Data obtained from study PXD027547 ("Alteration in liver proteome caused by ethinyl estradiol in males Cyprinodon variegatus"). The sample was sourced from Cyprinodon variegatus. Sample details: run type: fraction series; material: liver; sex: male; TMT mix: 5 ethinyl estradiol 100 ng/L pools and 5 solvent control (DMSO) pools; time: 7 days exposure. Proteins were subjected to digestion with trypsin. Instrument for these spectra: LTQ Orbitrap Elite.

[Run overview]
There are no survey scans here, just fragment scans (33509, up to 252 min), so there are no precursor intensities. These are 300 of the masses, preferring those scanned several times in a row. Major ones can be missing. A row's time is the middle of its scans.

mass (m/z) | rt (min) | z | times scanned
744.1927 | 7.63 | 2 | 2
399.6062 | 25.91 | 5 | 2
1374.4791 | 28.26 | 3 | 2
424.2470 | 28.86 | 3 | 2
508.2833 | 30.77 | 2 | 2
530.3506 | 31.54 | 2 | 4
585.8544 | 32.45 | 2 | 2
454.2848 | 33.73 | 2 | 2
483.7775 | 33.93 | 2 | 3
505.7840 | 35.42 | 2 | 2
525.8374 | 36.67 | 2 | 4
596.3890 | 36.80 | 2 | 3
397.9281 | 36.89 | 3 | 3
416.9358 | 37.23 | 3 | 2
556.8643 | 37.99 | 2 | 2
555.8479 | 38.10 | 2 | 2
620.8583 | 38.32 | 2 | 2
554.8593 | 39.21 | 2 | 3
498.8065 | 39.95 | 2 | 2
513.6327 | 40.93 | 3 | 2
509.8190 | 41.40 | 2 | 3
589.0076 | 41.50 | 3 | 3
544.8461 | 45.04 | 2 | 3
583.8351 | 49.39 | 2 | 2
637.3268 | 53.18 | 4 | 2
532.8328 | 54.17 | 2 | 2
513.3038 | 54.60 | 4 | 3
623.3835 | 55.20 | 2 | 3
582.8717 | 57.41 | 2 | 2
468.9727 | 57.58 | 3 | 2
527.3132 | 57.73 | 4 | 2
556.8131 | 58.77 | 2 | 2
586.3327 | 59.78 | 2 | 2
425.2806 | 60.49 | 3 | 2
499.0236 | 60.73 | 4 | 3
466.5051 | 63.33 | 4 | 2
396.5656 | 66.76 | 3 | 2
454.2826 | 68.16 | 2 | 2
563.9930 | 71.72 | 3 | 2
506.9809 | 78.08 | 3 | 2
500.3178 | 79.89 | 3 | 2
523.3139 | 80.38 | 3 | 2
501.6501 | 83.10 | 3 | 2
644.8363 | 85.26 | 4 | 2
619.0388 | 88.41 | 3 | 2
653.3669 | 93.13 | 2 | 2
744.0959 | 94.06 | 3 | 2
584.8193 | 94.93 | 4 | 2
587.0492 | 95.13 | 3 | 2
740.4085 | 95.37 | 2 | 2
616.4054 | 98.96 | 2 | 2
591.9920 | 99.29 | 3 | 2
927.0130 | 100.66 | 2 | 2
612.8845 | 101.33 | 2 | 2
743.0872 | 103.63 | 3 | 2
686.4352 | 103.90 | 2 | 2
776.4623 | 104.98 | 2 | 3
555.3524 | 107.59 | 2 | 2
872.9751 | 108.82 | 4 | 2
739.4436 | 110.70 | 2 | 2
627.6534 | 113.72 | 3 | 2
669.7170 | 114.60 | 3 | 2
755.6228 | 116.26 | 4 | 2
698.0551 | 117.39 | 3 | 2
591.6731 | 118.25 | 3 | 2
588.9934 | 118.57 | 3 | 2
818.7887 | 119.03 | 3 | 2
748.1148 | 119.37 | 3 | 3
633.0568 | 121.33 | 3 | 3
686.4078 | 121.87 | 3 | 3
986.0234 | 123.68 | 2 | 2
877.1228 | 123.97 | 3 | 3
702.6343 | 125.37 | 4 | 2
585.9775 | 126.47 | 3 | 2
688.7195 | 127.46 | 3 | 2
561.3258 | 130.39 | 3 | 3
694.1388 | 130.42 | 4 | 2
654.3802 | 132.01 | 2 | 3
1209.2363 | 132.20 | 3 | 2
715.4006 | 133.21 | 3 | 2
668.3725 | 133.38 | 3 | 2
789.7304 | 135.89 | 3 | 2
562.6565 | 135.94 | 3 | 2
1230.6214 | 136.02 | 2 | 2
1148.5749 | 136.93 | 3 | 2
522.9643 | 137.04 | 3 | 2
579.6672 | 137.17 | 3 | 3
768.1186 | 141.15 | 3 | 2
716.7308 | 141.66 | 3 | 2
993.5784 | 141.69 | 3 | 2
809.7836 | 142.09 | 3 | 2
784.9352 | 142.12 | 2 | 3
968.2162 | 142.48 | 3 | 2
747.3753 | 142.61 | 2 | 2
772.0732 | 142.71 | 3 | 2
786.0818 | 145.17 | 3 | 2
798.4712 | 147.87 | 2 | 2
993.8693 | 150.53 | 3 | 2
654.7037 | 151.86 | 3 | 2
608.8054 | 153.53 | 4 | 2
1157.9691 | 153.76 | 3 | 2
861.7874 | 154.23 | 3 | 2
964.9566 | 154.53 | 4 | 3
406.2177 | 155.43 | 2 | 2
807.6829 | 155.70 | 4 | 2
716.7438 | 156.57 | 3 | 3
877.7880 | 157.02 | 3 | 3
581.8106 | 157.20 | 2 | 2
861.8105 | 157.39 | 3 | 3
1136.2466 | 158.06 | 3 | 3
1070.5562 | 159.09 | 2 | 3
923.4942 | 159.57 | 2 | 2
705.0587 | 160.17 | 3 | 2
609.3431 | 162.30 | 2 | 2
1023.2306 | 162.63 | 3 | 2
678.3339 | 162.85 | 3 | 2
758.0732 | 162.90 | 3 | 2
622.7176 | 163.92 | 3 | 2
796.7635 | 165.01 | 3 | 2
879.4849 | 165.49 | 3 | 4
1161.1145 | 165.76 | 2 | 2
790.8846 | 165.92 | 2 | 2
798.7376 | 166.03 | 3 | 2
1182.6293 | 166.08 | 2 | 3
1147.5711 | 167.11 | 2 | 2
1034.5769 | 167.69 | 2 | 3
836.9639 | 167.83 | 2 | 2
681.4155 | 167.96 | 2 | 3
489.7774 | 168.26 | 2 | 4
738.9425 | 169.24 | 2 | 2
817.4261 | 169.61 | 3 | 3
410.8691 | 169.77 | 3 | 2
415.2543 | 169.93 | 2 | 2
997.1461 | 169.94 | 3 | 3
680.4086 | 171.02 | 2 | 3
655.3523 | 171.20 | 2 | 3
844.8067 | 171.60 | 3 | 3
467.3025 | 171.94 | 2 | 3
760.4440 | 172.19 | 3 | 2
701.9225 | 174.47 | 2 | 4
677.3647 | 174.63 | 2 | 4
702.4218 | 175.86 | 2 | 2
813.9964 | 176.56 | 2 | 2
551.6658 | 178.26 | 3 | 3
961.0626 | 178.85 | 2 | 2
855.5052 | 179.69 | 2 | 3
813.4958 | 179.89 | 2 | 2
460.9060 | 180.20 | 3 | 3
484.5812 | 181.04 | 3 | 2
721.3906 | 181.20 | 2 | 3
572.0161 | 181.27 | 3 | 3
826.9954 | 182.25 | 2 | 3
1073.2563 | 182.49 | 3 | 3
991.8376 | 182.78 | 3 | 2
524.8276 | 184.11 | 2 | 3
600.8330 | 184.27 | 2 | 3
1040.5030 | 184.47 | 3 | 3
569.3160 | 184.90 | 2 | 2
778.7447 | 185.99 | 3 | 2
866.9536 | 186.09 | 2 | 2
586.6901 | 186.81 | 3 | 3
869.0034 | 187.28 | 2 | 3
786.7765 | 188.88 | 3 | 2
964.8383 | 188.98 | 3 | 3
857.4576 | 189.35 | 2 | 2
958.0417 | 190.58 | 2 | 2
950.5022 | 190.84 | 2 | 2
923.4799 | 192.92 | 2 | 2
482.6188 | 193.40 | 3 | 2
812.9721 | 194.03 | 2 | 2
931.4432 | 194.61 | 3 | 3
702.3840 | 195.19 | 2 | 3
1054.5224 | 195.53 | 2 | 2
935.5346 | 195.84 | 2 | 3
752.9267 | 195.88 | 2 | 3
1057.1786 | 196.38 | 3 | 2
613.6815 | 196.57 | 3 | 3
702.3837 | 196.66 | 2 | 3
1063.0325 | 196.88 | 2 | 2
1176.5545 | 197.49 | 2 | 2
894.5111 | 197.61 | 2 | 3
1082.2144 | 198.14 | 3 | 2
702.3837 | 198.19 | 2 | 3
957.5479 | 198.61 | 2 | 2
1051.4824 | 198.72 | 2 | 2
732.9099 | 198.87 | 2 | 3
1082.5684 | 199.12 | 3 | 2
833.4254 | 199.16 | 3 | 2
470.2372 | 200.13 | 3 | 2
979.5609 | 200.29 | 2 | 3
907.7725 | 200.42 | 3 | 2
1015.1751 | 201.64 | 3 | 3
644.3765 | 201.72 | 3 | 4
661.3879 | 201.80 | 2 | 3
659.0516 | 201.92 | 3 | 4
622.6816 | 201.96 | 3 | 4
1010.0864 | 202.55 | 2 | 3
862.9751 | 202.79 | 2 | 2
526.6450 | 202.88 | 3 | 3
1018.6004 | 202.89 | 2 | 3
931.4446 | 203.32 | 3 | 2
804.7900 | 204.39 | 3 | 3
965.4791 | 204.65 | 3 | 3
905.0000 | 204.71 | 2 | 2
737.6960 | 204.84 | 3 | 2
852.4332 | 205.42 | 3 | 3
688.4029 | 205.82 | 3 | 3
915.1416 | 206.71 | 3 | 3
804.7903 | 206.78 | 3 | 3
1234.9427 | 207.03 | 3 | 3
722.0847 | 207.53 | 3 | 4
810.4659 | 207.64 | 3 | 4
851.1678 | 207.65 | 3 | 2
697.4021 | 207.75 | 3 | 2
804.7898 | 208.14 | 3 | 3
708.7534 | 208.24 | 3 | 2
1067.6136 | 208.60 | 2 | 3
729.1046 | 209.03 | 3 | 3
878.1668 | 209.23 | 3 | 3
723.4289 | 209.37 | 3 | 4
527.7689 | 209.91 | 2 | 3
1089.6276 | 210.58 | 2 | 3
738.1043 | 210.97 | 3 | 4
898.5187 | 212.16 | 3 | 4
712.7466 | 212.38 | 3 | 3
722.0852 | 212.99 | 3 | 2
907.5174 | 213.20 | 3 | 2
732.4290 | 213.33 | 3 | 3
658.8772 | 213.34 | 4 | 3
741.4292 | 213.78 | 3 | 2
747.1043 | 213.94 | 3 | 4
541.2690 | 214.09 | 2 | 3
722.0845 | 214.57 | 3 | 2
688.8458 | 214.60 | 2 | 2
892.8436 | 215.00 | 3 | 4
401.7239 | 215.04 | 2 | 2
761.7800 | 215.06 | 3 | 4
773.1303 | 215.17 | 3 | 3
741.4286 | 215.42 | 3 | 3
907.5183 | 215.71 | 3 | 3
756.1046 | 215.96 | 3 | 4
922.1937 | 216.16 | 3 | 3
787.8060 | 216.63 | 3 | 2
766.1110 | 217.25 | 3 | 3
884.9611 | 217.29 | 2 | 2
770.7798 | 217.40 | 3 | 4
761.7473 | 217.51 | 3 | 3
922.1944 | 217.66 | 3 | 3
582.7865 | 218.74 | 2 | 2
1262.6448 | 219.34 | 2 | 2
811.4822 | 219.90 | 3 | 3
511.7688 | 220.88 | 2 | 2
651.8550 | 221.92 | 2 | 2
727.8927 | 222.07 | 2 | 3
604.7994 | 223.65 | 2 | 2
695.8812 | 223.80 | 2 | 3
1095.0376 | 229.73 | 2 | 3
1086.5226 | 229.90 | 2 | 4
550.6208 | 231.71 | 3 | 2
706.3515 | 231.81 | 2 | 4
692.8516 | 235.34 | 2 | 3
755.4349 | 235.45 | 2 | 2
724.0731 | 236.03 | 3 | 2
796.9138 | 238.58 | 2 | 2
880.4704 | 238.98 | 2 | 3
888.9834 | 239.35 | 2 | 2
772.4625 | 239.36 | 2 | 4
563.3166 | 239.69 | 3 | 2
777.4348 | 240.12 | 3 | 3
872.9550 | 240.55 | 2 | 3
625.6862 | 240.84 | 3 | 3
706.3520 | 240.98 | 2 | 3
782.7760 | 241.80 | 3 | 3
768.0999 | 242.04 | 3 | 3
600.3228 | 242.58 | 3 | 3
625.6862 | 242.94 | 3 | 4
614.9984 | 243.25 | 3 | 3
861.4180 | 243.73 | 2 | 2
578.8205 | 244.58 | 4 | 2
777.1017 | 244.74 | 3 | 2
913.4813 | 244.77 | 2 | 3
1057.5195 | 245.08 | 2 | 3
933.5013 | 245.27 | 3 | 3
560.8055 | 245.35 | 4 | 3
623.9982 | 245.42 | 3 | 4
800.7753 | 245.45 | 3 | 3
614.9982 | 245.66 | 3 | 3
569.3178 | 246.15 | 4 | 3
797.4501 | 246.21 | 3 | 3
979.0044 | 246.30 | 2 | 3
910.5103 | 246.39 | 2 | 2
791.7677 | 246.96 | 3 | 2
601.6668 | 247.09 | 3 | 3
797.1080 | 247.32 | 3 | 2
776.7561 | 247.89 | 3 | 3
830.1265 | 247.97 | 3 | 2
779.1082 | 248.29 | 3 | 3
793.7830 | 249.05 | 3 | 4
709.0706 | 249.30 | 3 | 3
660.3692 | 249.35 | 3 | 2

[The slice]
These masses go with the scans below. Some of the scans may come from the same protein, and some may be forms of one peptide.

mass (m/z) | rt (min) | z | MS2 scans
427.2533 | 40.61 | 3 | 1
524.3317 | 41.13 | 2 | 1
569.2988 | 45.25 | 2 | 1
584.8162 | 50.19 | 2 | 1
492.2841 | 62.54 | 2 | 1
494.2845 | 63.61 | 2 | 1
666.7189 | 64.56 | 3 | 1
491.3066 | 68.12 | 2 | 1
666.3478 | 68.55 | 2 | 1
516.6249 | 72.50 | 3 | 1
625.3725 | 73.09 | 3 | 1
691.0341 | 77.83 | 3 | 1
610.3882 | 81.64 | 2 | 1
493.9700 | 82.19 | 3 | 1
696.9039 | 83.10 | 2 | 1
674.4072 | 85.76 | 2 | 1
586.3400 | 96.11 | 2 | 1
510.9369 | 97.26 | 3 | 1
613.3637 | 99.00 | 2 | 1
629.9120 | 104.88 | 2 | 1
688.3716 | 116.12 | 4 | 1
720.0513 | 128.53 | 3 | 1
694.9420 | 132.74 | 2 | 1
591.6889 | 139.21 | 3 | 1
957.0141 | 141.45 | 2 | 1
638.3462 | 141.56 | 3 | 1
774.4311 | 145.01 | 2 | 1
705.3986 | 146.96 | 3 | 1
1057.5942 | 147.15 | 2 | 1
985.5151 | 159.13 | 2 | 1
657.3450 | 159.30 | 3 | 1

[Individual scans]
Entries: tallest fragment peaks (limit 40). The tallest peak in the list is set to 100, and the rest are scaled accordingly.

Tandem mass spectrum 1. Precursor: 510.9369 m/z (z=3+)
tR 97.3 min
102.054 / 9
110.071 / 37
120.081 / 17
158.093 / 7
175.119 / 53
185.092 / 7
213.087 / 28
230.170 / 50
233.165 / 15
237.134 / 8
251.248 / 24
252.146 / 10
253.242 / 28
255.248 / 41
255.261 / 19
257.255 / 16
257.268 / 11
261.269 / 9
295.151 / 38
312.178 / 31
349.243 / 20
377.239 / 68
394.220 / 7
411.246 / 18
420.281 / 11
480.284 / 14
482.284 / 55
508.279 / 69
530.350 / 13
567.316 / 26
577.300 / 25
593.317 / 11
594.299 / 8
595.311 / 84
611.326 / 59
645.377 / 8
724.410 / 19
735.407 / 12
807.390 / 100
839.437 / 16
Assignment: (+229.16)-FMSPDIEAVHR (99%)
Peak annotations: 175.119 -> y1; 312.178 -> y2; 411.246 -> y3; 482.284 -> y4; 611.326 -> y5; 724.410 -> y6; 839.437 -> y7; 377.239 -> b1; 508.279 -> b2; 595.311 -> b3; 807.390 -> b5; 158.093 -> y1-NH3; 295.151 -> y2-NH3; 394.220 -> y3-NH3; 593.317 -> y5-H2O; 594.299 -> y5-NH3; 577.300 -> b3-H2O; 349.243 -> a1; 480.284 -> a2; 567.316 -> a3; 185.092 -> internal SP; 213.087 -> internal PD; 237.134 -> internal VH; 102.054 -> E immonium; 110.071 -> H immonium; 120.081 -> F immonium; 230.170 -> whole tag

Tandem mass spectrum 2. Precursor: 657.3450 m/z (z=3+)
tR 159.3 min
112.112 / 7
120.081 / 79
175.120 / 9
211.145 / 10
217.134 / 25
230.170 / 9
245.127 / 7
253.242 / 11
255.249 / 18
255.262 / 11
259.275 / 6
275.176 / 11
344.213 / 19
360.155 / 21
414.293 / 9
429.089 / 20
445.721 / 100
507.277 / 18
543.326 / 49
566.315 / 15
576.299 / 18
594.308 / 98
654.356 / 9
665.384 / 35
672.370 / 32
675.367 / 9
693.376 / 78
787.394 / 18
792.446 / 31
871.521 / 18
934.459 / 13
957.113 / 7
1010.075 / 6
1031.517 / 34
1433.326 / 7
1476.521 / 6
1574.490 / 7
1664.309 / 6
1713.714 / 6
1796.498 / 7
Assignment: (+229.16)-NYSVVFPFDEPLASR (99%)
Peak annotations: 175.120 -> y1; 543.326 -> y5; 672.370 -> y6; 787.394 -> y7; 934.459 -> y8; 1031.517 -> y9; 344.213 -> b1; 507.277 -> b2; 594.308 -> b3; 693.376 -> b4; 792.446 -> b5; 245.127 -> y2-NH3; 654.356 -> y6-H2O; 576.299 -> b3-H2O; 675.367 -> b4-H2O; 566.315 -> a3; 665.384 -> a4; 211.145 -> internal PL; 360.155 -> internal PFD; 120.081 -> F immonium; 230.170 -> whole tag

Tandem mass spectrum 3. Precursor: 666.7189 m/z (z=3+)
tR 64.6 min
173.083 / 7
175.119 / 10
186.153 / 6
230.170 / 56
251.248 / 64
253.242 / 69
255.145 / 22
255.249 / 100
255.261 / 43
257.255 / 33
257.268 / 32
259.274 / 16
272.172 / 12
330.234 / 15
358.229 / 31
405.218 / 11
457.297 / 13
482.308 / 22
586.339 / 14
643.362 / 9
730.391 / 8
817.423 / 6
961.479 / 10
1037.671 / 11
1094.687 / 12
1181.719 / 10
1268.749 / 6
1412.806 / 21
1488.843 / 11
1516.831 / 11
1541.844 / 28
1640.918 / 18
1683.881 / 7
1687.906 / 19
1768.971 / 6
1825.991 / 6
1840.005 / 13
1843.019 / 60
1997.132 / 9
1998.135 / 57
Assignment: (+229.16)-QVEGSSSGPTK(+229.16)PLPR (99%)
Peak annotations: 175.119 -> y1; 272.172 -> y2; 482.308 -> y4; 1037.671 -> y7; 1094.687 -> y8; 1181.719 -> y9; 1268.749 -> y10; 1412.806 -> y12; 1541.844 -> y13; 1640.918 -> y14; 358.229 -> b1; 457.297 -> b2; 586.339 -> b3; 643.362 -> b4; 730.391 -> b5; 817.423 -> b6; 961.479 -> b8; 1516.831 -> b11; 255.145 -> y2-NH3; 330.234 -> a1; 1488.843 -> a11; 1998.135 -> precursor; 230.170 -> whole tag

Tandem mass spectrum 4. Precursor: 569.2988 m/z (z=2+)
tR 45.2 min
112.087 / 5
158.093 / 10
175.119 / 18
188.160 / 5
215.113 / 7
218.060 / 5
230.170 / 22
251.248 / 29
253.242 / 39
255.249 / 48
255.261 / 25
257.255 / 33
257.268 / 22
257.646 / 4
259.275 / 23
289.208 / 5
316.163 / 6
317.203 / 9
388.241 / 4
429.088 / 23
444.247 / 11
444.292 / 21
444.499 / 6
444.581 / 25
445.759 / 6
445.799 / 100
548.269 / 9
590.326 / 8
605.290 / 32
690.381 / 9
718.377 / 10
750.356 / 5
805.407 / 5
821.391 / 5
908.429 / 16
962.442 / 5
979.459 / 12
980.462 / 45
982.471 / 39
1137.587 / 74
Assignment: (+229.16)-SAC(+57.02)GISTGR (99%)
Peak annotations: 175.119 -> y1; 590.326 -> y6; 750.356 -> y7; 821.391 -> y8; 317.203 -> b1; 388.241 -> b2; 548.269 -> b3; 605.290 -> b4; 718.377 -> b5; 805.407 -> b6; 158.093 -> y1-NH3; 215.113 -> y2-NH3; 316.163 -> y3-NH3; 289.208 -> a1; 690.381 -> a5; 1137.587 -> precursor; 112.087 -> R-NH3 immonium; 230.170 -> whole tag

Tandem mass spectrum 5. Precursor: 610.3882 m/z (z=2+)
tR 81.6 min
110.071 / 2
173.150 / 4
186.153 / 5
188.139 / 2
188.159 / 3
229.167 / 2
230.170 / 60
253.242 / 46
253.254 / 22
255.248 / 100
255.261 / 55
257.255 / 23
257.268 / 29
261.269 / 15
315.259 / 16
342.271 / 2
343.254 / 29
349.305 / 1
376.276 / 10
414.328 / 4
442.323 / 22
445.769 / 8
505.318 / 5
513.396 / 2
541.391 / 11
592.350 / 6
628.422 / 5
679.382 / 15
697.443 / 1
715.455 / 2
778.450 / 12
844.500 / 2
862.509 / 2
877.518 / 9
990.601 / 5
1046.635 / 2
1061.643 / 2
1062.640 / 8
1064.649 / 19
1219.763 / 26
Assignment: (+229.16)-LVVSSEK(+229.16) (99%)
Peak annotations: 376.276 -> y1; 505.318 -> y2; 592.350 -> y3; 679.382 -> y4; 778.450 -> y5; 877.518 -> y6; 343.254 -> b1; 442.323 -> b2; 541.391 -> b3; 628.422 -> b4; 715.455 -> b5; 844.500 -> b6; 697.443 -> b5-H2O; 315.259 -> a1; 414.328 -> a2; 513.396 -> a3; 1219.763 -> precursor; 230.170 -> whole tag

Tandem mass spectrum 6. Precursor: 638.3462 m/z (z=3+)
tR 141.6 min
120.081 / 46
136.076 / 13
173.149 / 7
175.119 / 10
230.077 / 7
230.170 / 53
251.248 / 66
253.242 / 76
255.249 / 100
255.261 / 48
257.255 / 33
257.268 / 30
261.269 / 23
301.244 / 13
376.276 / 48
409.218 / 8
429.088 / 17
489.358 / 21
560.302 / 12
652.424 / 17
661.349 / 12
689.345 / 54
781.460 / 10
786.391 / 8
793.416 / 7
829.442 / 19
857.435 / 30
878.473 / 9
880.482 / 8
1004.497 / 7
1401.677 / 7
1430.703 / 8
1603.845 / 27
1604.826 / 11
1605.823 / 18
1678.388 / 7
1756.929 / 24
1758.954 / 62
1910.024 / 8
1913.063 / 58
Assignment: (+229.16)-WGSEPAFQEYIK(+229.16) (99%)
Peak annotations: 376.276 -> y1; 489.358 -> y2; 652.424 -> y3; 781.460 -> y4; 560.302 -> b3; 689.345 -> b4; 786.391 -> b5; 857.435 -> b6; 1004.497 -> b7; 661.349 -> a4; 829.442 -> a6; 120.081 -> F immonium; 136.076 -> Y immonium; 230.170 -> whole tag

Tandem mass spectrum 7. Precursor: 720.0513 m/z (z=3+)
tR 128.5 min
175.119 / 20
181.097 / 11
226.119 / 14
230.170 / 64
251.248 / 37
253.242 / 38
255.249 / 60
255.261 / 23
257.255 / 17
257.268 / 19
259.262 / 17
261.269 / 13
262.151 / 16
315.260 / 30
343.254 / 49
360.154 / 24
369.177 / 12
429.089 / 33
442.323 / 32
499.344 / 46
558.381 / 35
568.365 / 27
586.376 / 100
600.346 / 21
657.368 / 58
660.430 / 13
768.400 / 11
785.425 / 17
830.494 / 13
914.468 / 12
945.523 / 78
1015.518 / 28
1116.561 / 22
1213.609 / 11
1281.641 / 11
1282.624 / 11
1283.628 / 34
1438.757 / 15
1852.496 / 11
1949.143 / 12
Assignment: (+229.16)-IVGSPFDPTTEQGPQISR (99%)
Peak annotations: 175.119 -> y1; 262.151 -> y2; 600.346 -> y5; 657.368 -> y6; 785.425 -> y7; 914.468 -> y8; 1015.518 -> y9; 1116.561 -> y10; 1213.609 -> y11; 343.254 -> b1; 442.323 -> b2; 499.344 -> b3; 586.376 -> b4; 830.494 -> b6; 945.523 -> b7; 768.400 -> y7-NH3; 568.365 -> b4-H2O; 315.260 -> a1; 558.381 -> a4; 226.119 -> internal PQ; 360.154 -> internal PFD; 230.170 -> whole tag

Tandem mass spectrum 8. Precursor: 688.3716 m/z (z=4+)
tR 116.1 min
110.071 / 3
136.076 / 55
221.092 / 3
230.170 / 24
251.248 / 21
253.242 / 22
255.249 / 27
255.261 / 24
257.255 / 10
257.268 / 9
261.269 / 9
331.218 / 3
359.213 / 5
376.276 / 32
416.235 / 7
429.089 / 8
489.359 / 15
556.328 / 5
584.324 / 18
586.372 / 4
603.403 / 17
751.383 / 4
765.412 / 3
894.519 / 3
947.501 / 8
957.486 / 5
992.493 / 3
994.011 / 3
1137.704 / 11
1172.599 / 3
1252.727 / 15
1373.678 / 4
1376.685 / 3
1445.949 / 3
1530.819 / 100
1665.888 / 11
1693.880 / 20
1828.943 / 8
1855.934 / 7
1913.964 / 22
Assignment: (+229.16)-EGPAPVK(+229.16)DYDYYGAYNIK(+229.16) (99%)
Peak annotations: 376.276 -> y1; 489.359 -> y2; 603.403 -> y3; 894.519 -> y6; 359.213 -> b1; 416.235 -> b2; 584.324 -> b4; 1137.704 -> b7; 1252.727 -> b8; 1530.819 -> b10; 1693.880 -> b11; 1913.964 -> b13; 957.486 -> b13++; 586.372 -> y3-NH3; 331.218 -> a1; 556.328 -> a4; 1665.888 -> a11; 221.092 -> internal YG; 751.383 -> internal K(+229.16)DYD; 947.501 -> internal PVK(+229.16)DYD; 136.076 -> Y immonium; 230.170 -> whole tag

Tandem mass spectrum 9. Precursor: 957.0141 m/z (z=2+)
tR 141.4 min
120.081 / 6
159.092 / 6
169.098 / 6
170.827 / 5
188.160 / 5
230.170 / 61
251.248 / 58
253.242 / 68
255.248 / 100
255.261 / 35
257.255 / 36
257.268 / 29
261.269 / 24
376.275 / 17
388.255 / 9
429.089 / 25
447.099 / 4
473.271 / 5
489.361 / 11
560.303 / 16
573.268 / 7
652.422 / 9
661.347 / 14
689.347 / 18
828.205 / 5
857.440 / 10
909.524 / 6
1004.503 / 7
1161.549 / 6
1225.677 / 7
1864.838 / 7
The same neutral mass as scan 6, in a different charge state and at about the same time. The peaks in common include scan 6's b3, b4, b6, b7, y1, y2 and y3.
Assignment: (+229.16)-WGSEPAFQEYIK(+229.16) (99%)
Peak annotations: 376.275 -> y1; 489.361 -> y2; 652.422 -> y3; 909.524 -> y5; 473.271 -> b2; 560.303 -> b3; 689.347 -> b4; 857.440 -> b6; 1004.503 -> b7; 388.255 -> a1; 661.347 -> a4; 120.081 -> F immonium; 159.092 -> W immonium; 230.170 -> whole tag

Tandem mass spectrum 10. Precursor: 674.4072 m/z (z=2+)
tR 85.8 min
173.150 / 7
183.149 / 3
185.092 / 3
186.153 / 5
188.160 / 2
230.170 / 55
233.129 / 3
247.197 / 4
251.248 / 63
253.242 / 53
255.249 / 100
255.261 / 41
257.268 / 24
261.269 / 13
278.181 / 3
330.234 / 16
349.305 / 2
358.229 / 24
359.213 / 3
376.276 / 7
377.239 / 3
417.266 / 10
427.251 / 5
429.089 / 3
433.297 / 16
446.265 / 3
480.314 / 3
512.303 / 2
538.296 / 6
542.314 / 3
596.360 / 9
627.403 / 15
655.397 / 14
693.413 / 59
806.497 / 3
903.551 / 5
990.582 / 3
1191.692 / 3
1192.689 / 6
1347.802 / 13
Assignment: (+229.16)-QSPIPYGK(+229.16) (99%)
Peak annotations: 376.276 -> y1; 433.297 -> y2; 596.360 -> y3; 693.413 -> y4; 806.497 -> y5; 903.551 -> y6; 990.582 -> y7; 358.229 -> b1; 542.314 -> b3; 655.397 -> b4; 427.251 -> b2-H2O; 330.234 -> a1; 417.266 -> a2; 627.403 -> a4; 1347.802 -> precursor; 230.170 -> whole tag

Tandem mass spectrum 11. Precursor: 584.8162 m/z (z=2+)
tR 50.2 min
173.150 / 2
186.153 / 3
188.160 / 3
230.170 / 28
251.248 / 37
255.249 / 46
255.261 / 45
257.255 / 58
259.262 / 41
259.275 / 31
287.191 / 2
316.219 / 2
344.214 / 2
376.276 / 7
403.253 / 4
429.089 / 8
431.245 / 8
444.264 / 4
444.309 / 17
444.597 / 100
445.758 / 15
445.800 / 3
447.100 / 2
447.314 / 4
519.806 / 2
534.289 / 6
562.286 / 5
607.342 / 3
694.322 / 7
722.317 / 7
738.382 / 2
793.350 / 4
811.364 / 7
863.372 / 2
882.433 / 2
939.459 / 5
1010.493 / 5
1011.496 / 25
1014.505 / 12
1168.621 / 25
Assignment: (+229.16)-GGSMC(+57.02)AK(+229.16) (85%)
Peak annotations: 376.276 -> y1; 447.314 -> y2; 607.342 -> y3; 738.382 -> y4; 882.433 -> y6; 287.191 -> b1; 344.214 -> b2; 431.245 -> b3; 562.286 -> b4; 722.317 -> b5; 793.350 -> b6; 316.219 -> a2; 403.253 -> a3; 534.289 -> a4; 694.322 -> a5; 1168.621 -> precursor; 230.170 -> whole tag

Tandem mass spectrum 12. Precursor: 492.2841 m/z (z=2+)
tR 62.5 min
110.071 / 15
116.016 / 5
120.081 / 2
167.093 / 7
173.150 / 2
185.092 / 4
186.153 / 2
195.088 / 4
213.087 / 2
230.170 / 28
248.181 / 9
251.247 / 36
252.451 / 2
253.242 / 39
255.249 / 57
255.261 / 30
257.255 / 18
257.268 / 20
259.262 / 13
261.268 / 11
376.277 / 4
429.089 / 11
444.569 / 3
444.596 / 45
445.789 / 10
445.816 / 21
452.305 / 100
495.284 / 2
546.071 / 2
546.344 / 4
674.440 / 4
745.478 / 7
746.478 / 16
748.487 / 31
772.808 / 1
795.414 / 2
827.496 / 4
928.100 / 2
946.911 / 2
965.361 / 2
Assignment: not identified

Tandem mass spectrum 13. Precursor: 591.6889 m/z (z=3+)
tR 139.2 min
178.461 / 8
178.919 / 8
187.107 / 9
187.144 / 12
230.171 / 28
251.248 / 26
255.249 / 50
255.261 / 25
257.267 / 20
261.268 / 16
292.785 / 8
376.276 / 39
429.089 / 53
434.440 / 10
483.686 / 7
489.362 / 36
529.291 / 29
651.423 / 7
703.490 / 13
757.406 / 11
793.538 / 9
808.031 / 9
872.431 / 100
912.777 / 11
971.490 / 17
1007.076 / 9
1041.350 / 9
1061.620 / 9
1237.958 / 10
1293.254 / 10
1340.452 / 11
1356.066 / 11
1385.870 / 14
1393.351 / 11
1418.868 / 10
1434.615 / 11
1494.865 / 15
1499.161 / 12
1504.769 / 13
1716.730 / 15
Assignment: (+229.16)-ANNLDDVVTIIK(+229.16) (99%)
Peak annotations: 376.276 -> y1; 489.362 -> y2; 703.490 -> y4; 529.291 -> b3; 757.406 -> b5; 872.431 -> b6; 971.490 -> b7; 230.171 -> whole tag

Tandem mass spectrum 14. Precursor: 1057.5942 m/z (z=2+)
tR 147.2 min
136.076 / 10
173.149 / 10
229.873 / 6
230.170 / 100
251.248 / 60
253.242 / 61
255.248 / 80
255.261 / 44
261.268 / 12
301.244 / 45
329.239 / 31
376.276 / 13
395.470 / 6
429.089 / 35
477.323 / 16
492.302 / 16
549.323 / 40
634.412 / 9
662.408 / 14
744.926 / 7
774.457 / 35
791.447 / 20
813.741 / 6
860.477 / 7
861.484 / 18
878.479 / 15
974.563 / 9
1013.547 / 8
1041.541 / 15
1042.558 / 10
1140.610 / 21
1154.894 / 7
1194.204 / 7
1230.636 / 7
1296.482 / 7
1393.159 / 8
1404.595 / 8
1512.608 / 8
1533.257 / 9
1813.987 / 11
Assignment: (+229.16)-VYGIESYVLSPAETK(+229.16) (99%)
Peak annotations: 376.276 -> y1; 477.323 -> y2; 774.457 -> y5; 861.484 -> y6; 974.563 -> y7; 329.239 -> b1; 492.302 -> b2; 549.323 -> b3; 662.408 -> b4; 791.447 -> b5; 878.479 -> b6; 1041.541 -> b7; 1140.610 -> b8; 860.477 -> b6-H2O; 301.244 -> a1; 634.412 -> a4; 1013.547 -> a7; 136.076 -> Y immonium; 230.170 -> whole tag

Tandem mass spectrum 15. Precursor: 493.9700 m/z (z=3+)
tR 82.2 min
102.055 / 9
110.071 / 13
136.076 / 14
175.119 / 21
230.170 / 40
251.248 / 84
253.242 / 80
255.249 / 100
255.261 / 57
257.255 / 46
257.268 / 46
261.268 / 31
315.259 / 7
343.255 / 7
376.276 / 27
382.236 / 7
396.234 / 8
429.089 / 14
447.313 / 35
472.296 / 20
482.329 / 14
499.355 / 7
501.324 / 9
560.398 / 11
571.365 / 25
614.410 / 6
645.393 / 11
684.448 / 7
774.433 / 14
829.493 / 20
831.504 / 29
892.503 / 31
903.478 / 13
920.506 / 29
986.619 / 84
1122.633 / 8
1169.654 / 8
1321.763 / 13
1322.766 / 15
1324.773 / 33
Assignment: (+229.16)-LSM(+15.99)LTEIAK(+229.16) (30%)
Peak annotations: 376.276 -> y1; 447.313 -> y2; 560.398 -> y3; 343.255 -> b1; 920.506 -> b6; 315.259 -> a1; 892.503 -> a6; 102.055 -> E immonium; 230.170 -> whole tag

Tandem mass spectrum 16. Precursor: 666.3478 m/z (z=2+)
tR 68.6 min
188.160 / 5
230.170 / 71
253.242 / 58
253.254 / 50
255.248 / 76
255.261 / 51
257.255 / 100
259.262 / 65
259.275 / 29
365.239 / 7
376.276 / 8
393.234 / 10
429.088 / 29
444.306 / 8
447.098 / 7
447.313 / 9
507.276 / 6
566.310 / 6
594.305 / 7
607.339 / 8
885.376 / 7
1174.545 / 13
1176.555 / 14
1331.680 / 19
Compared with scan 11, the neutral mass is about 163.06 Da heavier. Shared peaks include scan 11's y1, y2 and y3. Shifted by that mass: scan 11's b2 to 507.276 (b3 here), b3 to 594.305 (b4 here), b5 to 885.376 (b6 here).
Assignment: (+229.16)-YGGSMC(+57.02)AK(+229.16) (90%)
Peak annotations: 376.276 -> y1; 447.313 -> y2; 607.339 -> y3; 393.234 -> b1; 507.276 -> b3; 594.305 -> b4; 885.376 -> b6; 365.239 -> a1; 566.310 -> a4; 1331.680 -> precursor; 230.170 -> whole tag

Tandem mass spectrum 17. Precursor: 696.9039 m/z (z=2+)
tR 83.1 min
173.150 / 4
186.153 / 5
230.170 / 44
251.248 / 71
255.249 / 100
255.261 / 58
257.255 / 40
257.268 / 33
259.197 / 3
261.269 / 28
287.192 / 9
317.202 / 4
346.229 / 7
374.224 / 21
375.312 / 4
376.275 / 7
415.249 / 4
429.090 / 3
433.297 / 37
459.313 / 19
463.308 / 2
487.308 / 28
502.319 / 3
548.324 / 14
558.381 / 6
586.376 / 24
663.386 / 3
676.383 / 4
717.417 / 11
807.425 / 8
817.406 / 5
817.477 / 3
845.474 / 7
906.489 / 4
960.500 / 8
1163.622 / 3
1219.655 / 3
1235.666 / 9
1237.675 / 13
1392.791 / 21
Assignment: (+229.16)-GSIVMQNGK(+229.16) selected as M+1 (90%)
Peak annotations: 376.275 -> y1; 433.297 -> y2; 287.192 -> b1; 374.224 -> b2; 487.308 -> b3; 586.376 -> b4; 717.417 -> b5; 845.474 -> b6; 259.197 -> a1; 346.229 -> a2; 459.313 -> a3; 558.381 -> a4; 817.477 -> a6; 230.170 -> whole tag

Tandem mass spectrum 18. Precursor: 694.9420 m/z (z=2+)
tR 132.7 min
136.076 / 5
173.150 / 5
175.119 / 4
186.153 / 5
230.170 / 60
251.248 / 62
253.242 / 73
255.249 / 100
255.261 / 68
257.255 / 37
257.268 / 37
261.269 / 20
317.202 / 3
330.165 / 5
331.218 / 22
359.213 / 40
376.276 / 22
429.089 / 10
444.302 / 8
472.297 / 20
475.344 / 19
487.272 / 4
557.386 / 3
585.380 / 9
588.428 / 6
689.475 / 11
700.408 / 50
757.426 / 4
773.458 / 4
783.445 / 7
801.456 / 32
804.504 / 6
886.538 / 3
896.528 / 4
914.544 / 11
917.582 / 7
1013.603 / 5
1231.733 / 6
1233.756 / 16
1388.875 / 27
Assignment: (+229.16)-ELLDTIVK(+229.16) (99%)
Peak annotations: 376.276 -> y1; 475.344 -> y2; 588.428 -> y3; 689.475 -> y4; 804.504 -> y5; 917.582 -> y6; 359.213 -> b1; 472.297 -> b2; 585.380 -> b3; 700.408 -> b4; 801.456 -> b5; 914.544 -> b6; 1013.603 -> b7; 783.445 -> b5-H2O; 896.528 -> b6-H2O; 331.218 -> a1; 444.302 -> a2; 557.386 -> a3; 773.458 -> a5; 1388.875 -> precursor; 330.165 -> internal LDT; 230.170 -> whole tag

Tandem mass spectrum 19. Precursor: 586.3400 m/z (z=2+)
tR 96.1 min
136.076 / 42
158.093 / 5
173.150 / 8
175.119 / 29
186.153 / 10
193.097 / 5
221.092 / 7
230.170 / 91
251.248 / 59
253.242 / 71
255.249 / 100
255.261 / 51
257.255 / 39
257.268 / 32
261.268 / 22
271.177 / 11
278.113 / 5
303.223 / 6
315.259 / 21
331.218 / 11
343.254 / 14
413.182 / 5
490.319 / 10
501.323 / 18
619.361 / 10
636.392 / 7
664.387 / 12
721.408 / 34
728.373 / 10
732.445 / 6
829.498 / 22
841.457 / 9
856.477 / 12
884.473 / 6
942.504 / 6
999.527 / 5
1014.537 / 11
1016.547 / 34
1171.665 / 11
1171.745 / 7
Assignment: (+229.16)-TLGYGYIR (99%)
Peak annotations: 175.119 -> y1; 728.373 -> y6; 841.457 -> y7; 331.218 -> b1; 501.323 -> b3; 664.387 -> b4; 721.408 -> b5; 884.473 -> b6; 158.093 -> y1-NH3; 271.177 -> y2-NH3; 303.223 -> a1; 636.392 -> a4; 856.477 -> a6; 1171.665 -> precursor; 278.113 -> internal GYG; 136.076 -> Y immonium; 230.170 -> whole tag

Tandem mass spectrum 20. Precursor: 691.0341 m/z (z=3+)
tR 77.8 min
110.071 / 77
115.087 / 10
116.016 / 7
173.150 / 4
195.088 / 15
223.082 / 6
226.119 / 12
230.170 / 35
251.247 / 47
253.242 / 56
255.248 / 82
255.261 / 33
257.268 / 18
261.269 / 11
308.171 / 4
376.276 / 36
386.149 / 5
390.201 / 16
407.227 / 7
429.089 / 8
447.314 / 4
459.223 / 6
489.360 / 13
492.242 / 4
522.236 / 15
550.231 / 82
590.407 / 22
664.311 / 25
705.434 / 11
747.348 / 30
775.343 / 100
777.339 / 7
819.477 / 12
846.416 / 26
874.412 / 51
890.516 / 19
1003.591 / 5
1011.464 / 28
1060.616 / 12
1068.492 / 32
Assignment: (+229.16)-C(+57.02)C(+57.02)PQVHGIANDTIK(+229.16) (99%)
Peak annotations: 376.276 -> y1; 489.360 -> y2; 590.407 -> y3; 705.434 -> y4; 819.477 -> y5; 890.516 -> y6; 1003.591 -> y7; 1060.616 -> y8; 390.201 -> b1; 550.231 -> b2; 775.343 -> b4; 874.412 -> b5; 1011.464 -> b6; 1068.492 -> b7; 522.236 -> a2; 747.348 -> a4; 846.416 -> a5; 195.088 -> internal HG; 226.119 -> internal PQ; 308.171 -> internal HGI; 386.149 -> internal C(+57.02)PQ; 110.071 -> H immonium; 230.170 -> whole tag

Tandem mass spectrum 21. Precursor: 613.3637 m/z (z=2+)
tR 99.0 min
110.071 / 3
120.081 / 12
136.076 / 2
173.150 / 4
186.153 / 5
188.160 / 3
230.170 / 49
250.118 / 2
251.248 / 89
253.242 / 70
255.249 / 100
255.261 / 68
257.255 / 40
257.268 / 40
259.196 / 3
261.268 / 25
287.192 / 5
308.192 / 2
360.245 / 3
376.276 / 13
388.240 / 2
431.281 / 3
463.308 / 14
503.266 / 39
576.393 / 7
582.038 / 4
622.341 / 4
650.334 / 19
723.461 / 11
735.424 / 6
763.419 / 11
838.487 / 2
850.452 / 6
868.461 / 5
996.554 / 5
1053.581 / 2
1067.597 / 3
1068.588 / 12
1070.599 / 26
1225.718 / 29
Assignment: (+229.16)-GTDFLSK(+229.16) (99%)
Peak annotations: 376.276 -> y1; 463.308 -> y2; 576.393 -> y3; 723.461 -> y4; 838.487 -> y5; 287.192 -> b1; 388.240 -> b2; 503.266 -> b3; 650.334 -> b4; 763.419 -> b5; 850.452 -> b6; 259.196 -> a1; 360.245 -> a2; 622.341 -> a4; 735.424 -> a5; 1225.718 -> precursor; 120.081 -> F immonium; 230.170 -> whole tag

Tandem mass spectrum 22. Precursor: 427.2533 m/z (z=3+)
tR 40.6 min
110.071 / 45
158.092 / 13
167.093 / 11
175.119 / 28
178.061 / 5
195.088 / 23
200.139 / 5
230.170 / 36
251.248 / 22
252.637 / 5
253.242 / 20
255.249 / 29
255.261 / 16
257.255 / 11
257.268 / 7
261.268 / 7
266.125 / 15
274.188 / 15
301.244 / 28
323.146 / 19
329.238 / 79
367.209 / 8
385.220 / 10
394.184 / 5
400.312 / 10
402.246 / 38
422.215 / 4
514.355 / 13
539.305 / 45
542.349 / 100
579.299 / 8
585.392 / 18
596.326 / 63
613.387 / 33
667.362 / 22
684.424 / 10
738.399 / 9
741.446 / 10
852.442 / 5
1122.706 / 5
Assignment: (+229.16)-VVNAAGHQVR (99%)
Peak annotations: 175.119 -> y1; 274.188 -> y2; 402.246 -> y3; 539.305 -> y4; 596.326 -> y5; 667.362 -> y6; 738.399 -> y7; 852.442 -> y8; 329.238 -> b1; 542.349 -> b3; 613.387 -> b4; 684.424 -> b5; 741.446 -> b6; 158.092 -> y1-NH3; 385.220 -> y3-NH3; 579.299 -> y5-NH3; 301.244 -> a1; 400.312 -> a2; 514.355 -> a3; 585.392 -> a4; 167.093 -> internal GH-CO; 195.088 -> internal GH; 266.125 -> internal HQ; 323.146 -> internal GHQ; 394.184 -> internal AGHQ; 422.215 -> internal GHQV; 110.071 -> H immonium; 230.170 -> whole tag

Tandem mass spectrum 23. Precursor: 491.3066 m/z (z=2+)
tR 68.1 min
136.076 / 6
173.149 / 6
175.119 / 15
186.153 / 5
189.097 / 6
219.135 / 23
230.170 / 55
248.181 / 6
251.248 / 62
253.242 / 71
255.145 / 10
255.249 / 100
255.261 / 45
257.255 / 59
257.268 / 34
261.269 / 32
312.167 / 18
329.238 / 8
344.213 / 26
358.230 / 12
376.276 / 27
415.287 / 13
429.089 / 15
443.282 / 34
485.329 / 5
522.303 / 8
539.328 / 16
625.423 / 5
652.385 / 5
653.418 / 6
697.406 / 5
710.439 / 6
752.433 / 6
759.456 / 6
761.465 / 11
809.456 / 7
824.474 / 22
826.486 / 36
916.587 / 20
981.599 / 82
Assignment: (+229.16)-NVPLGPR (99%)
Peak annotations: 175.119 -> y1; 539.328 -> y5; 344.213 -> b1; 443.282 -> b2; 653.418 -> b4; 710.439 -> b5; 255.145 -> y2-NH3; 312.167 -> y3-NH3; 522.303 -> y5-NH3; 415.287 -> a2; 625.423 -> a4; 981.599 -> precursor; 230.170 -> whole tag

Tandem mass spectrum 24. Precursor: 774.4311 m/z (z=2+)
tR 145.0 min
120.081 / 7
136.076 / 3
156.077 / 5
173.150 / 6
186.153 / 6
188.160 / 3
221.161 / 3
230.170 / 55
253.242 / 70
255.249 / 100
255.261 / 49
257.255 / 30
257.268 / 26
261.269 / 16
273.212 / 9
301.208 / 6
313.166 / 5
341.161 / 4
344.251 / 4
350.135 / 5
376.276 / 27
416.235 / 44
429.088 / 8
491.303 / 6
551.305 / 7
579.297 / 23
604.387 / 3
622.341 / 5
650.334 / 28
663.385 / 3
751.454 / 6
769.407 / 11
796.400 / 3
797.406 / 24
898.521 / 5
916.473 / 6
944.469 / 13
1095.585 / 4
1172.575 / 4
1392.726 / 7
Assignment: (+229.16)-ADYAFFIDK(+229.16) (99%)
Peak annotations: 376.276 -> y1; 491.303 -> y2; 604.387 -> y3; 751.454 -> y4; 898.521 -> y5; 301.208 -> b1; 416.235 -> b2; 579.297 -> b3; 650.334 -> b4; 797.406 -> b5; 944.469 -> b6; 1172.575 -> b8; 273.212 -> a1; 551.305 -> a3; 622.341 -> a4; 769.407 -> a5; 916.473 -> a6; 350.135 -> internal DYA; 120.081 -> F immonium; 136.076 -> Y immonium; 230.170 -> whole tag

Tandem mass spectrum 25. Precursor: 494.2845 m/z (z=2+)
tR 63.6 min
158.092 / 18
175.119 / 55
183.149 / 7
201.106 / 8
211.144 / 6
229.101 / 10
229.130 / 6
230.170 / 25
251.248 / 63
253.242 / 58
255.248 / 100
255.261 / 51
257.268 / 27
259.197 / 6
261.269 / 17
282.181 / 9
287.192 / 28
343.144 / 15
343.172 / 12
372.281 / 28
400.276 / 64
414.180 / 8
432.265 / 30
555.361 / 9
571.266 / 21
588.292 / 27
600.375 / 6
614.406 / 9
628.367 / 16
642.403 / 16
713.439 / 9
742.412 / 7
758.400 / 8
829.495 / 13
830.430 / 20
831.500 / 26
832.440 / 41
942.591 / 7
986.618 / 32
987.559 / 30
Assignment: (+229.16)-GIPMNAR (98%)
Peak annotations: 175.119 -> y1; 588.292 -> y5; 287.192 -> b1; 400.276 -> b2; 628.367 -> b4; 742.412 -> b5; 158.092 -> y1-NH3; 229.130 -> y2-NH3; 343.172 -> y3-NH3; 571.266 -> y5-NH3; 259.197 -> a1; 372.281 -> a2; 600.375 -> a4; 987.559 -> precursor; 343.144 -> internal PMN; 414.180 -> internal PMNA; 230.170 -> whole tag

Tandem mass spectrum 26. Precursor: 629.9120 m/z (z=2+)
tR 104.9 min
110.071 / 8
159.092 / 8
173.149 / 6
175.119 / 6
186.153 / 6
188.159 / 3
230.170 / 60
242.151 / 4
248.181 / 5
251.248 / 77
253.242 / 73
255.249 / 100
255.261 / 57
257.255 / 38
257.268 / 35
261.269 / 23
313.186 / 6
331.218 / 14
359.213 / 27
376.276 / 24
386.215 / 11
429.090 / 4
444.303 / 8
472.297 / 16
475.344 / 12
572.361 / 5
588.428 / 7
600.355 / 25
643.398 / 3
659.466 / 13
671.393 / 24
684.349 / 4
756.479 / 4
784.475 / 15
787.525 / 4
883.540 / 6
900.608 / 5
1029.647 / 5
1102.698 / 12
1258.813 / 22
Assignment: (+229.16)-ELQALVK(+229.16) (90%)
Peak annotations: 376.276 -> y1; 475.344 -> y2; 588.428 -> y3; 659.466 -> y4; 787.525 -> y5; 900.608 -> y6; 359.213 -> b1; 472.297 -> b2; 600.355 -> b3; 671.393 -> b4; 784.475 -> b5; 883.540 -> b6; 331.218 -> a1; 444.303 -> a2; 572.361 -> a3; 643.398 -> a4; 756.479 -> a5; 1258.813 -> precursor; 313.186 -> internal LQA; 230.170 -> whole tag

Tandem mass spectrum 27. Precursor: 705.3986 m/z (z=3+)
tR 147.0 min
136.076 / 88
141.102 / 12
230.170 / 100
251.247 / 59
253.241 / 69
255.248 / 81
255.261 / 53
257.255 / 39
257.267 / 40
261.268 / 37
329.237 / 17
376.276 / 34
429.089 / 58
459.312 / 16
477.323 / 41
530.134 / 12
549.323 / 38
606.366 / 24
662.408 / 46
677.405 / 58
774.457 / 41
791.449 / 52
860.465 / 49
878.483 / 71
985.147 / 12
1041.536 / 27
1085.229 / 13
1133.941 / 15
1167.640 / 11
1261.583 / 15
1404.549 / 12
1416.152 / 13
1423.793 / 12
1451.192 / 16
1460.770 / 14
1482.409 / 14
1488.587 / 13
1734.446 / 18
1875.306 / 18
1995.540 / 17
The same neutral mass as scan 14, in a different charge state and at about the same time. Recurring here: that scan's b3, b4, b5, b6, b7, y1, y2 and y5.
Assignment: (+229.16)-VYGIESYVLSPAETK(+229.16) (99%)
Peak annotations: 376.276 -> y1; 477.323 -> y2; 606.366 -> y3; 677.405 -> y4; 774.457 -> y5; 329.237 -> b1; 549.323 -> b3; 662.408 -> b4; 791.449 -> b5; 878.483 -> b6; 1041.536 -> b7; 459.312 -> y2-H2O; 860.465 -> b6-H2O; 136.076 -> Y immonium; 230.170 -> whole tag

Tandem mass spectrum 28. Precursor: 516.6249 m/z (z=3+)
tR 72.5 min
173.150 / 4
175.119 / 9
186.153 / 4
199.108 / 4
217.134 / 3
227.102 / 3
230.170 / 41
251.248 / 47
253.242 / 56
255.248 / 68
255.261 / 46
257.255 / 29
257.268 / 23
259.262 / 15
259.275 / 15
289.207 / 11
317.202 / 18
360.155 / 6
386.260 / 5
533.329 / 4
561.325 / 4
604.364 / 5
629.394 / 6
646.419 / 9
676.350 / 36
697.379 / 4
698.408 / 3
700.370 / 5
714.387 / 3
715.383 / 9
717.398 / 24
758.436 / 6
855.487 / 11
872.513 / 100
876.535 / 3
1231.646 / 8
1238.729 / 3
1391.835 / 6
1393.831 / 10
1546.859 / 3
Assignment: (+229.16)-SPFDPENK(+229.16)R (99%)
Peak annotations: 175.119 -> y1; 646.419 -> y3; 872.513 -> y5; 317.202 -> b1; 561.325 -> b3; 676.350 -> b4; 629.394 -> y3-NH3; 758.436 -> y4-NH3; 855.487 -> y5-NH3; 289.207 -> a1; 386.260 -> a2; 533.329 -> a3; 360.155 -> internal PFD; 230.170 -> whole tag

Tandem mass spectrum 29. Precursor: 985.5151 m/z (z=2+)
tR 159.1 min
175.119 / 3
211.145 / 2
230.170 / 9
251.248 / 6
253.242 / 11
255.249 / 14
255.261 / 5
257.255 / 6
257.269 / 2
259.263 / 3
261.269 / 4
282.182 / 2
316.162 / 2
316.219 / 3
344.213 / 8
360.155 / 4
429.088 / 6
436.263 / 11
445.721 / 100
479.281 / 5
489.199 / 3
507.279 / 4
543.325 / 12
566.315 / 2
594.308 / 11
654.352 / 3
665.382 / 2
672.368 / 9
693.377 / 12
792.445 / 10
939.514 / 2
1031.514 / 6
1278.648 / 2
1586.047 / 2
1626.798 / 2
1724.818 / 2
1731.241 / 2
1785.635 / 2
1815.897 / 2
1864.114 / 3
Same neutral mass as scan 2, at another charge and at about the same time. Recurring here: scan 2's b2, b3, b4, b5, y1, y5, y6 and y9.
Assignment: (+229.16)-NYSVVFPFDEPLASR (99%)
Peak annotations: 175.119 -> y1; 543.325 -> y5; 672.368 -> y6; 1031.514 -> y9; 344.213 -> b1; 507.279 -> b2; 594.308 -> b3; 693.377 -> b4; 792.445 -> b5; 939.514 -> b6; 316.162 -> y3-NH3; 654.352 -> y6-H2O; 316.219 -> a1; 479.281 -> a2; 566.315 -> a3; 665.382 -> a4; 282.182 -> internal PLA; 360.155 -> internal PFD; 489.199 -> internal PFDE; 230.170 -> whole tag

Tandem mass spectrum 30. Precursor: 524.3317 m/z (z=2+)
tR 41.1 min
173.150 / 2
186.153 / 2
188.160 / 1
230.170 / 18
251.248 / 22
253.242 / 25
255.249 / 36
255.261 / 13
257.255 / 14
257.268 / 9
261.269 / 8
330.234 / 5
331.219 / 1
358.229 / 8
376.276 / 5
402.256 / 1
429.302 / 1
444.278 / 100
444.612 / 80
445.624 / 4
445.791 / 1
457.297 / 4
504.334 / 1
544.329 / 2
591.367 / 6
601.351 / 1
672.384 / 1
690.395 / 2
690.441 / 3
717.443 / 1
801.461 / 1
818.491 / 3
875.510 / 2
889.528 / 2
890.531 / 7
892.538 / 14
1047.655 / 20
Assignment: (+229.16)-TAAGAAK(+229.16) (85%) or (+229.16)-TAAAGAK(+229.16) (5%)
These differ by one swap of neighbours.
Peak annotations for the first candidate: 376.276 -> y1; 717.443 -> y6; 331.219 -> b1; 402.256 -> b2; 601.351 -> b5; 672.384 -> b6; 429.302 -> y2-H2O; 1047.655 -> precursor; 230.170 -> whole tag

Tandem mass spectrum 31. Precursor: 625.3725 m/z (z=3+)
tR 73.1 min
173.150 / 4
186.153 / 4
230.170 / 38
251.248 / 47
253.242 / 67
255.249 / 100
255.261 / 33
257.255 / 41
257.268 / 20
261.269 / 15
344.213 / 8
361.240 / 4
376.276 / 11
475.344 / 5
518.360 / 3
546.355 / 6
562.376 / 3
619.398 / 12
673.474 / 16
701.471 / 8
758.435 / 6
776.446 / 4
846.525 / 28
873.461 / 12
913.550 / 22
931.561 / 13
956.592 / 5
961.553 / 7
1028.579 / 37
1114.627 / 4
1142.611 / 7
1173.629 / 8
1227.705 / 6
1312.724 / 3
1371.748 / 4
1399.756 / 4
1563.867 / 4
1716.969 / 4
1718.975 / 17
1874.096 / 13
Assignment: (+229.16)-NK(+229.16)PDN(+0.98)GGIGSVK(+229.16) (99%)
Peak annotations: 376.276 -> y1; 475.344 -> y2; 562.376 -> y3; 619.398 -> y4; 846.525 -> y7; 961.553 -> y8; 1173.629 -> y10; 344.213 -> b1; 701.471 -> b2; 913.550 -> b4; 1028.579 -> b5; 1142.611 -> b7; 1312.724 -> b9; 1399.756 -> b10; 673.474 -> a2; 1114.627 -> a7; 1874.096 -> precursor; 230.170 -> whole tag

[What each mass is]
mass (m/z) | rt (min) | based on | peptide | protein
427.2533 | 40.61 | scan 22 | (+229.16)-VVNAAGHQVR | Sarcosine dehydrogenase, mitochondrial (A0A3Q2E2A2)
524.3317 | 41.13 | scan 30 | (+229.16)-TAAGAAK(+229.16) | NADH dehydrogenase [ubiquinone] 1 alpha subcomplex subunit 6 (A0A3Q2FH80)
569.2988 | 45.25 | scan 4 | (+229.16)-SAC(+57.02)GISTGR | Large ribosomal subunit protein eL34 (A0A3Q2D6G0)
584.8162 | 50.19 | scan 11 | (+229.16)-GGSMC(+57.02)AK(+229.16) | Large ribosomal subunit protein eL34 (A0A3Q2D6G0)
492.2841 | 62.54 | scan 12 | no label | -
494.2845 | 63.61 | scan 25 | (+229.16)-GIPMNAR | KMO
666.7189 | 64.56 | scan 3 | (+229.16)-QVEGSSSGPTK(+229.16)PLPR | Sarcosine dehydrogenase, mitochondrial (A0A3Q2E2A2)
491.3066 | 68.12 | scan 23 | (+229.16)-NVPLGPR | Si:ch211-210c8.6 (A0A3Q2DYS3)
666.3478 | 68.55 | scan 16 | (+229.16)-YGGSMC(+57.02)AK(+229.16) | Large ribosomal subunit protein eL34 (A0A3Q2D6G0)
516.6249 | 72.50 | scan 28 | (+229.16)-SPFDPENK(+229.16)R | Sarcosine dehydrogenase, mitochondrial (A0A3Q2E2A2)
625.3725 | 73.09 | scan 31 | (+229.16)-NK(+229.16)PDN(+0.98)GGIGSVK(+229.16) | Histidine ammonia-lyase (A0A3Q2DZE0)
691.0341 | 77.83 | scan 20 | (+229.16)-C(+57.02)C(+57.02)PQVHGIANDTIK(+229.16) | Histidine ammonia-lyase (A0A3Q2DZE0)
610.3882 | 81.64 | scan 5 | (+229.16)-LVVSSEK(+229.16) | KMO
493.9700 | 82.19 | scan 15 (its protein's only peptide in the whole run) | (+229.16)-LSM(+15.99)LTEIAK(+229.16) (only a guess) | Neural cell adhesion molecule 2 (A0A3Q2E9B5), if the peptide is right (rests on one peptide)
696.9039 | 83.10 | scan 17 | (+229.16)-GSIVMQNGK(+229.16) selected as M+1 | NAD(P) transhydrogenase, mitochondrial (A0A3Q2D1J0)
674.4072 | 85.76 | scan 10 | (+229.16)-QSPIPYGK(+229.16) | KMO
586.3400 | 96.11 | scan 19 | (+229.16)-TLGYGYIR | Sarcosine dehydrogenase, mitochondrial (A0A3Q2E2A2)
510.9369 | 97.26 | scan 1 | (+229.16)-FMSPDIEAVHR | Histidine ammonia-lyase (A0A3Q2DZE0)
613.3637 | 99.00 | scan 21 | (+229.16)-GTDFLSK(+229.16) | NADH dehydrogenase [ubiquinone] 1 alpha subcomplex subunit 6 (A0A3Q2FH80)
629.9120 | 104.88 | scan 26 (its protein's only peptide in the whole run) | (+229.16)-ELQALVK(+229.16) | CDK5 regulatory subunit associated protein 3 (A0A3Q2CX43) (rests on one peptide)
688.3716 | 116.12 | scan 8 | (+229.16)-EGPAPVK(+229.16)DYDYYGAYNIK(+229.16) | Sarcosine dehydrogenase, mitochondrial (A0A3Q2E2A2)
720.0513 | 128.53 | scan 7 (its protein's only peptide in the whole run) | (+229.16)-IVGSPFDPTTEQGPQISR | aldehyde dehydrogenase (NAD(+)) (A0A3Q2CHE8) (rests on one peptide)
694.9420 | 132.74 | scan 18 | (+229.16)-ELLDTIVK(+229.16) | Histidine ammonia-lyase (A0A3Q2DZE0)
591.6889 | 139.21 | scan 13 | (+229.16)-ANNLDDVVTIIK(+229.16) | type I protein arginine methyltransferase (A0A3Q2CCR9)
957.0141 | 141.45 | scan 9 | (+229.16)-WGSEPAFQEYIK(+229.16) | Si:ch211-210c8.6 (A0A3Q2DYS3)
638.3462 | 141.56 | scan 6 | (+229.16)-WGSEPAFQEYIK(+229.16) | Si:ch211-210c8.6 (A0A3Q2DYS3)
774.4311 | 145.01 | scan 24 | (+229.16)-ADYAFFIDK(+229.16) | Sarcosine dehydrogenase, mitochondrial (A0A3Q2E2A2)
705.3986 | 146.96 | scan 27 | (+229.16)-VYGIESYVLSPAETK(+229.16) | Sarcosine dehydrogenase, mitochondrial (A0A3Q2E2A2)
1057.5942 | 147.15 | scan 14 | (+229.16)-VYGIESYVLSPAETK(+229.16) | Sarcosine dehydrogenase, mitochondrial (A0A3Q2E2A2)
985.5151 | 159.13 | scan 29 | (+229.16)-NYSVVFPFDEPLASR | Sarcosine dehydrogenase, mitochondrial (A0A3Q2E2A2)
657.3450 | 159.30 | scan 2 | (+229.16)-NYSVVFPFDEPLASR | Sarcosine dehydrogenase, mitochondrial (A0A3Q2E2A2)

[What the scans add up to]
- Scans 1, 18, 20 and 31: 4 peptides of Histidine ammonia-lyase (A0A3Q2DZE0). These scans cover residues 38-49, 151-158, 399-412 and 595-605 of its 654 residues.
- Scans 2, 3, 8, 14, 19, 22, 24, 27, 28 and 29: 8 peptides of Sarcosine dehydrogenase, mitochondrial (A0A3Q2E2A2). These scans cover residues 48-62, 171-185, 464-478, 511-528, 717-726, 858-874 and 908-916 of its 922 residues.
- Scans 4, 11 and 16: 3 peptides of Large ribosomal subunit protein eL34 (A0A3Q2D6G0). These scans cover residues 44-52 and 78-85 of its 117 residues.
- Scans 5, 10 and 25: 3 peptides of Kynurenine 3-monooxygenase (KMO, A0A3Q2CHD3). These scans cover residues 82-88, 97-104 and 454-460 of its 480 residues.
- Scans 6, 9 and 23: 2 peptides of Si:ch211-210c8.6 (A0A3Q2DYS3). These scans cover residues 143-149 and 251-262 of its 273 residues.
- Scans 21 and 30: 2 peptides of NADH dehydrogenase [ubiquinone] 1 alpha subcomplex subunit 6 (A0A3Q2FH80). These scans cover residues 9-15 and 115-121 of its 128 residues.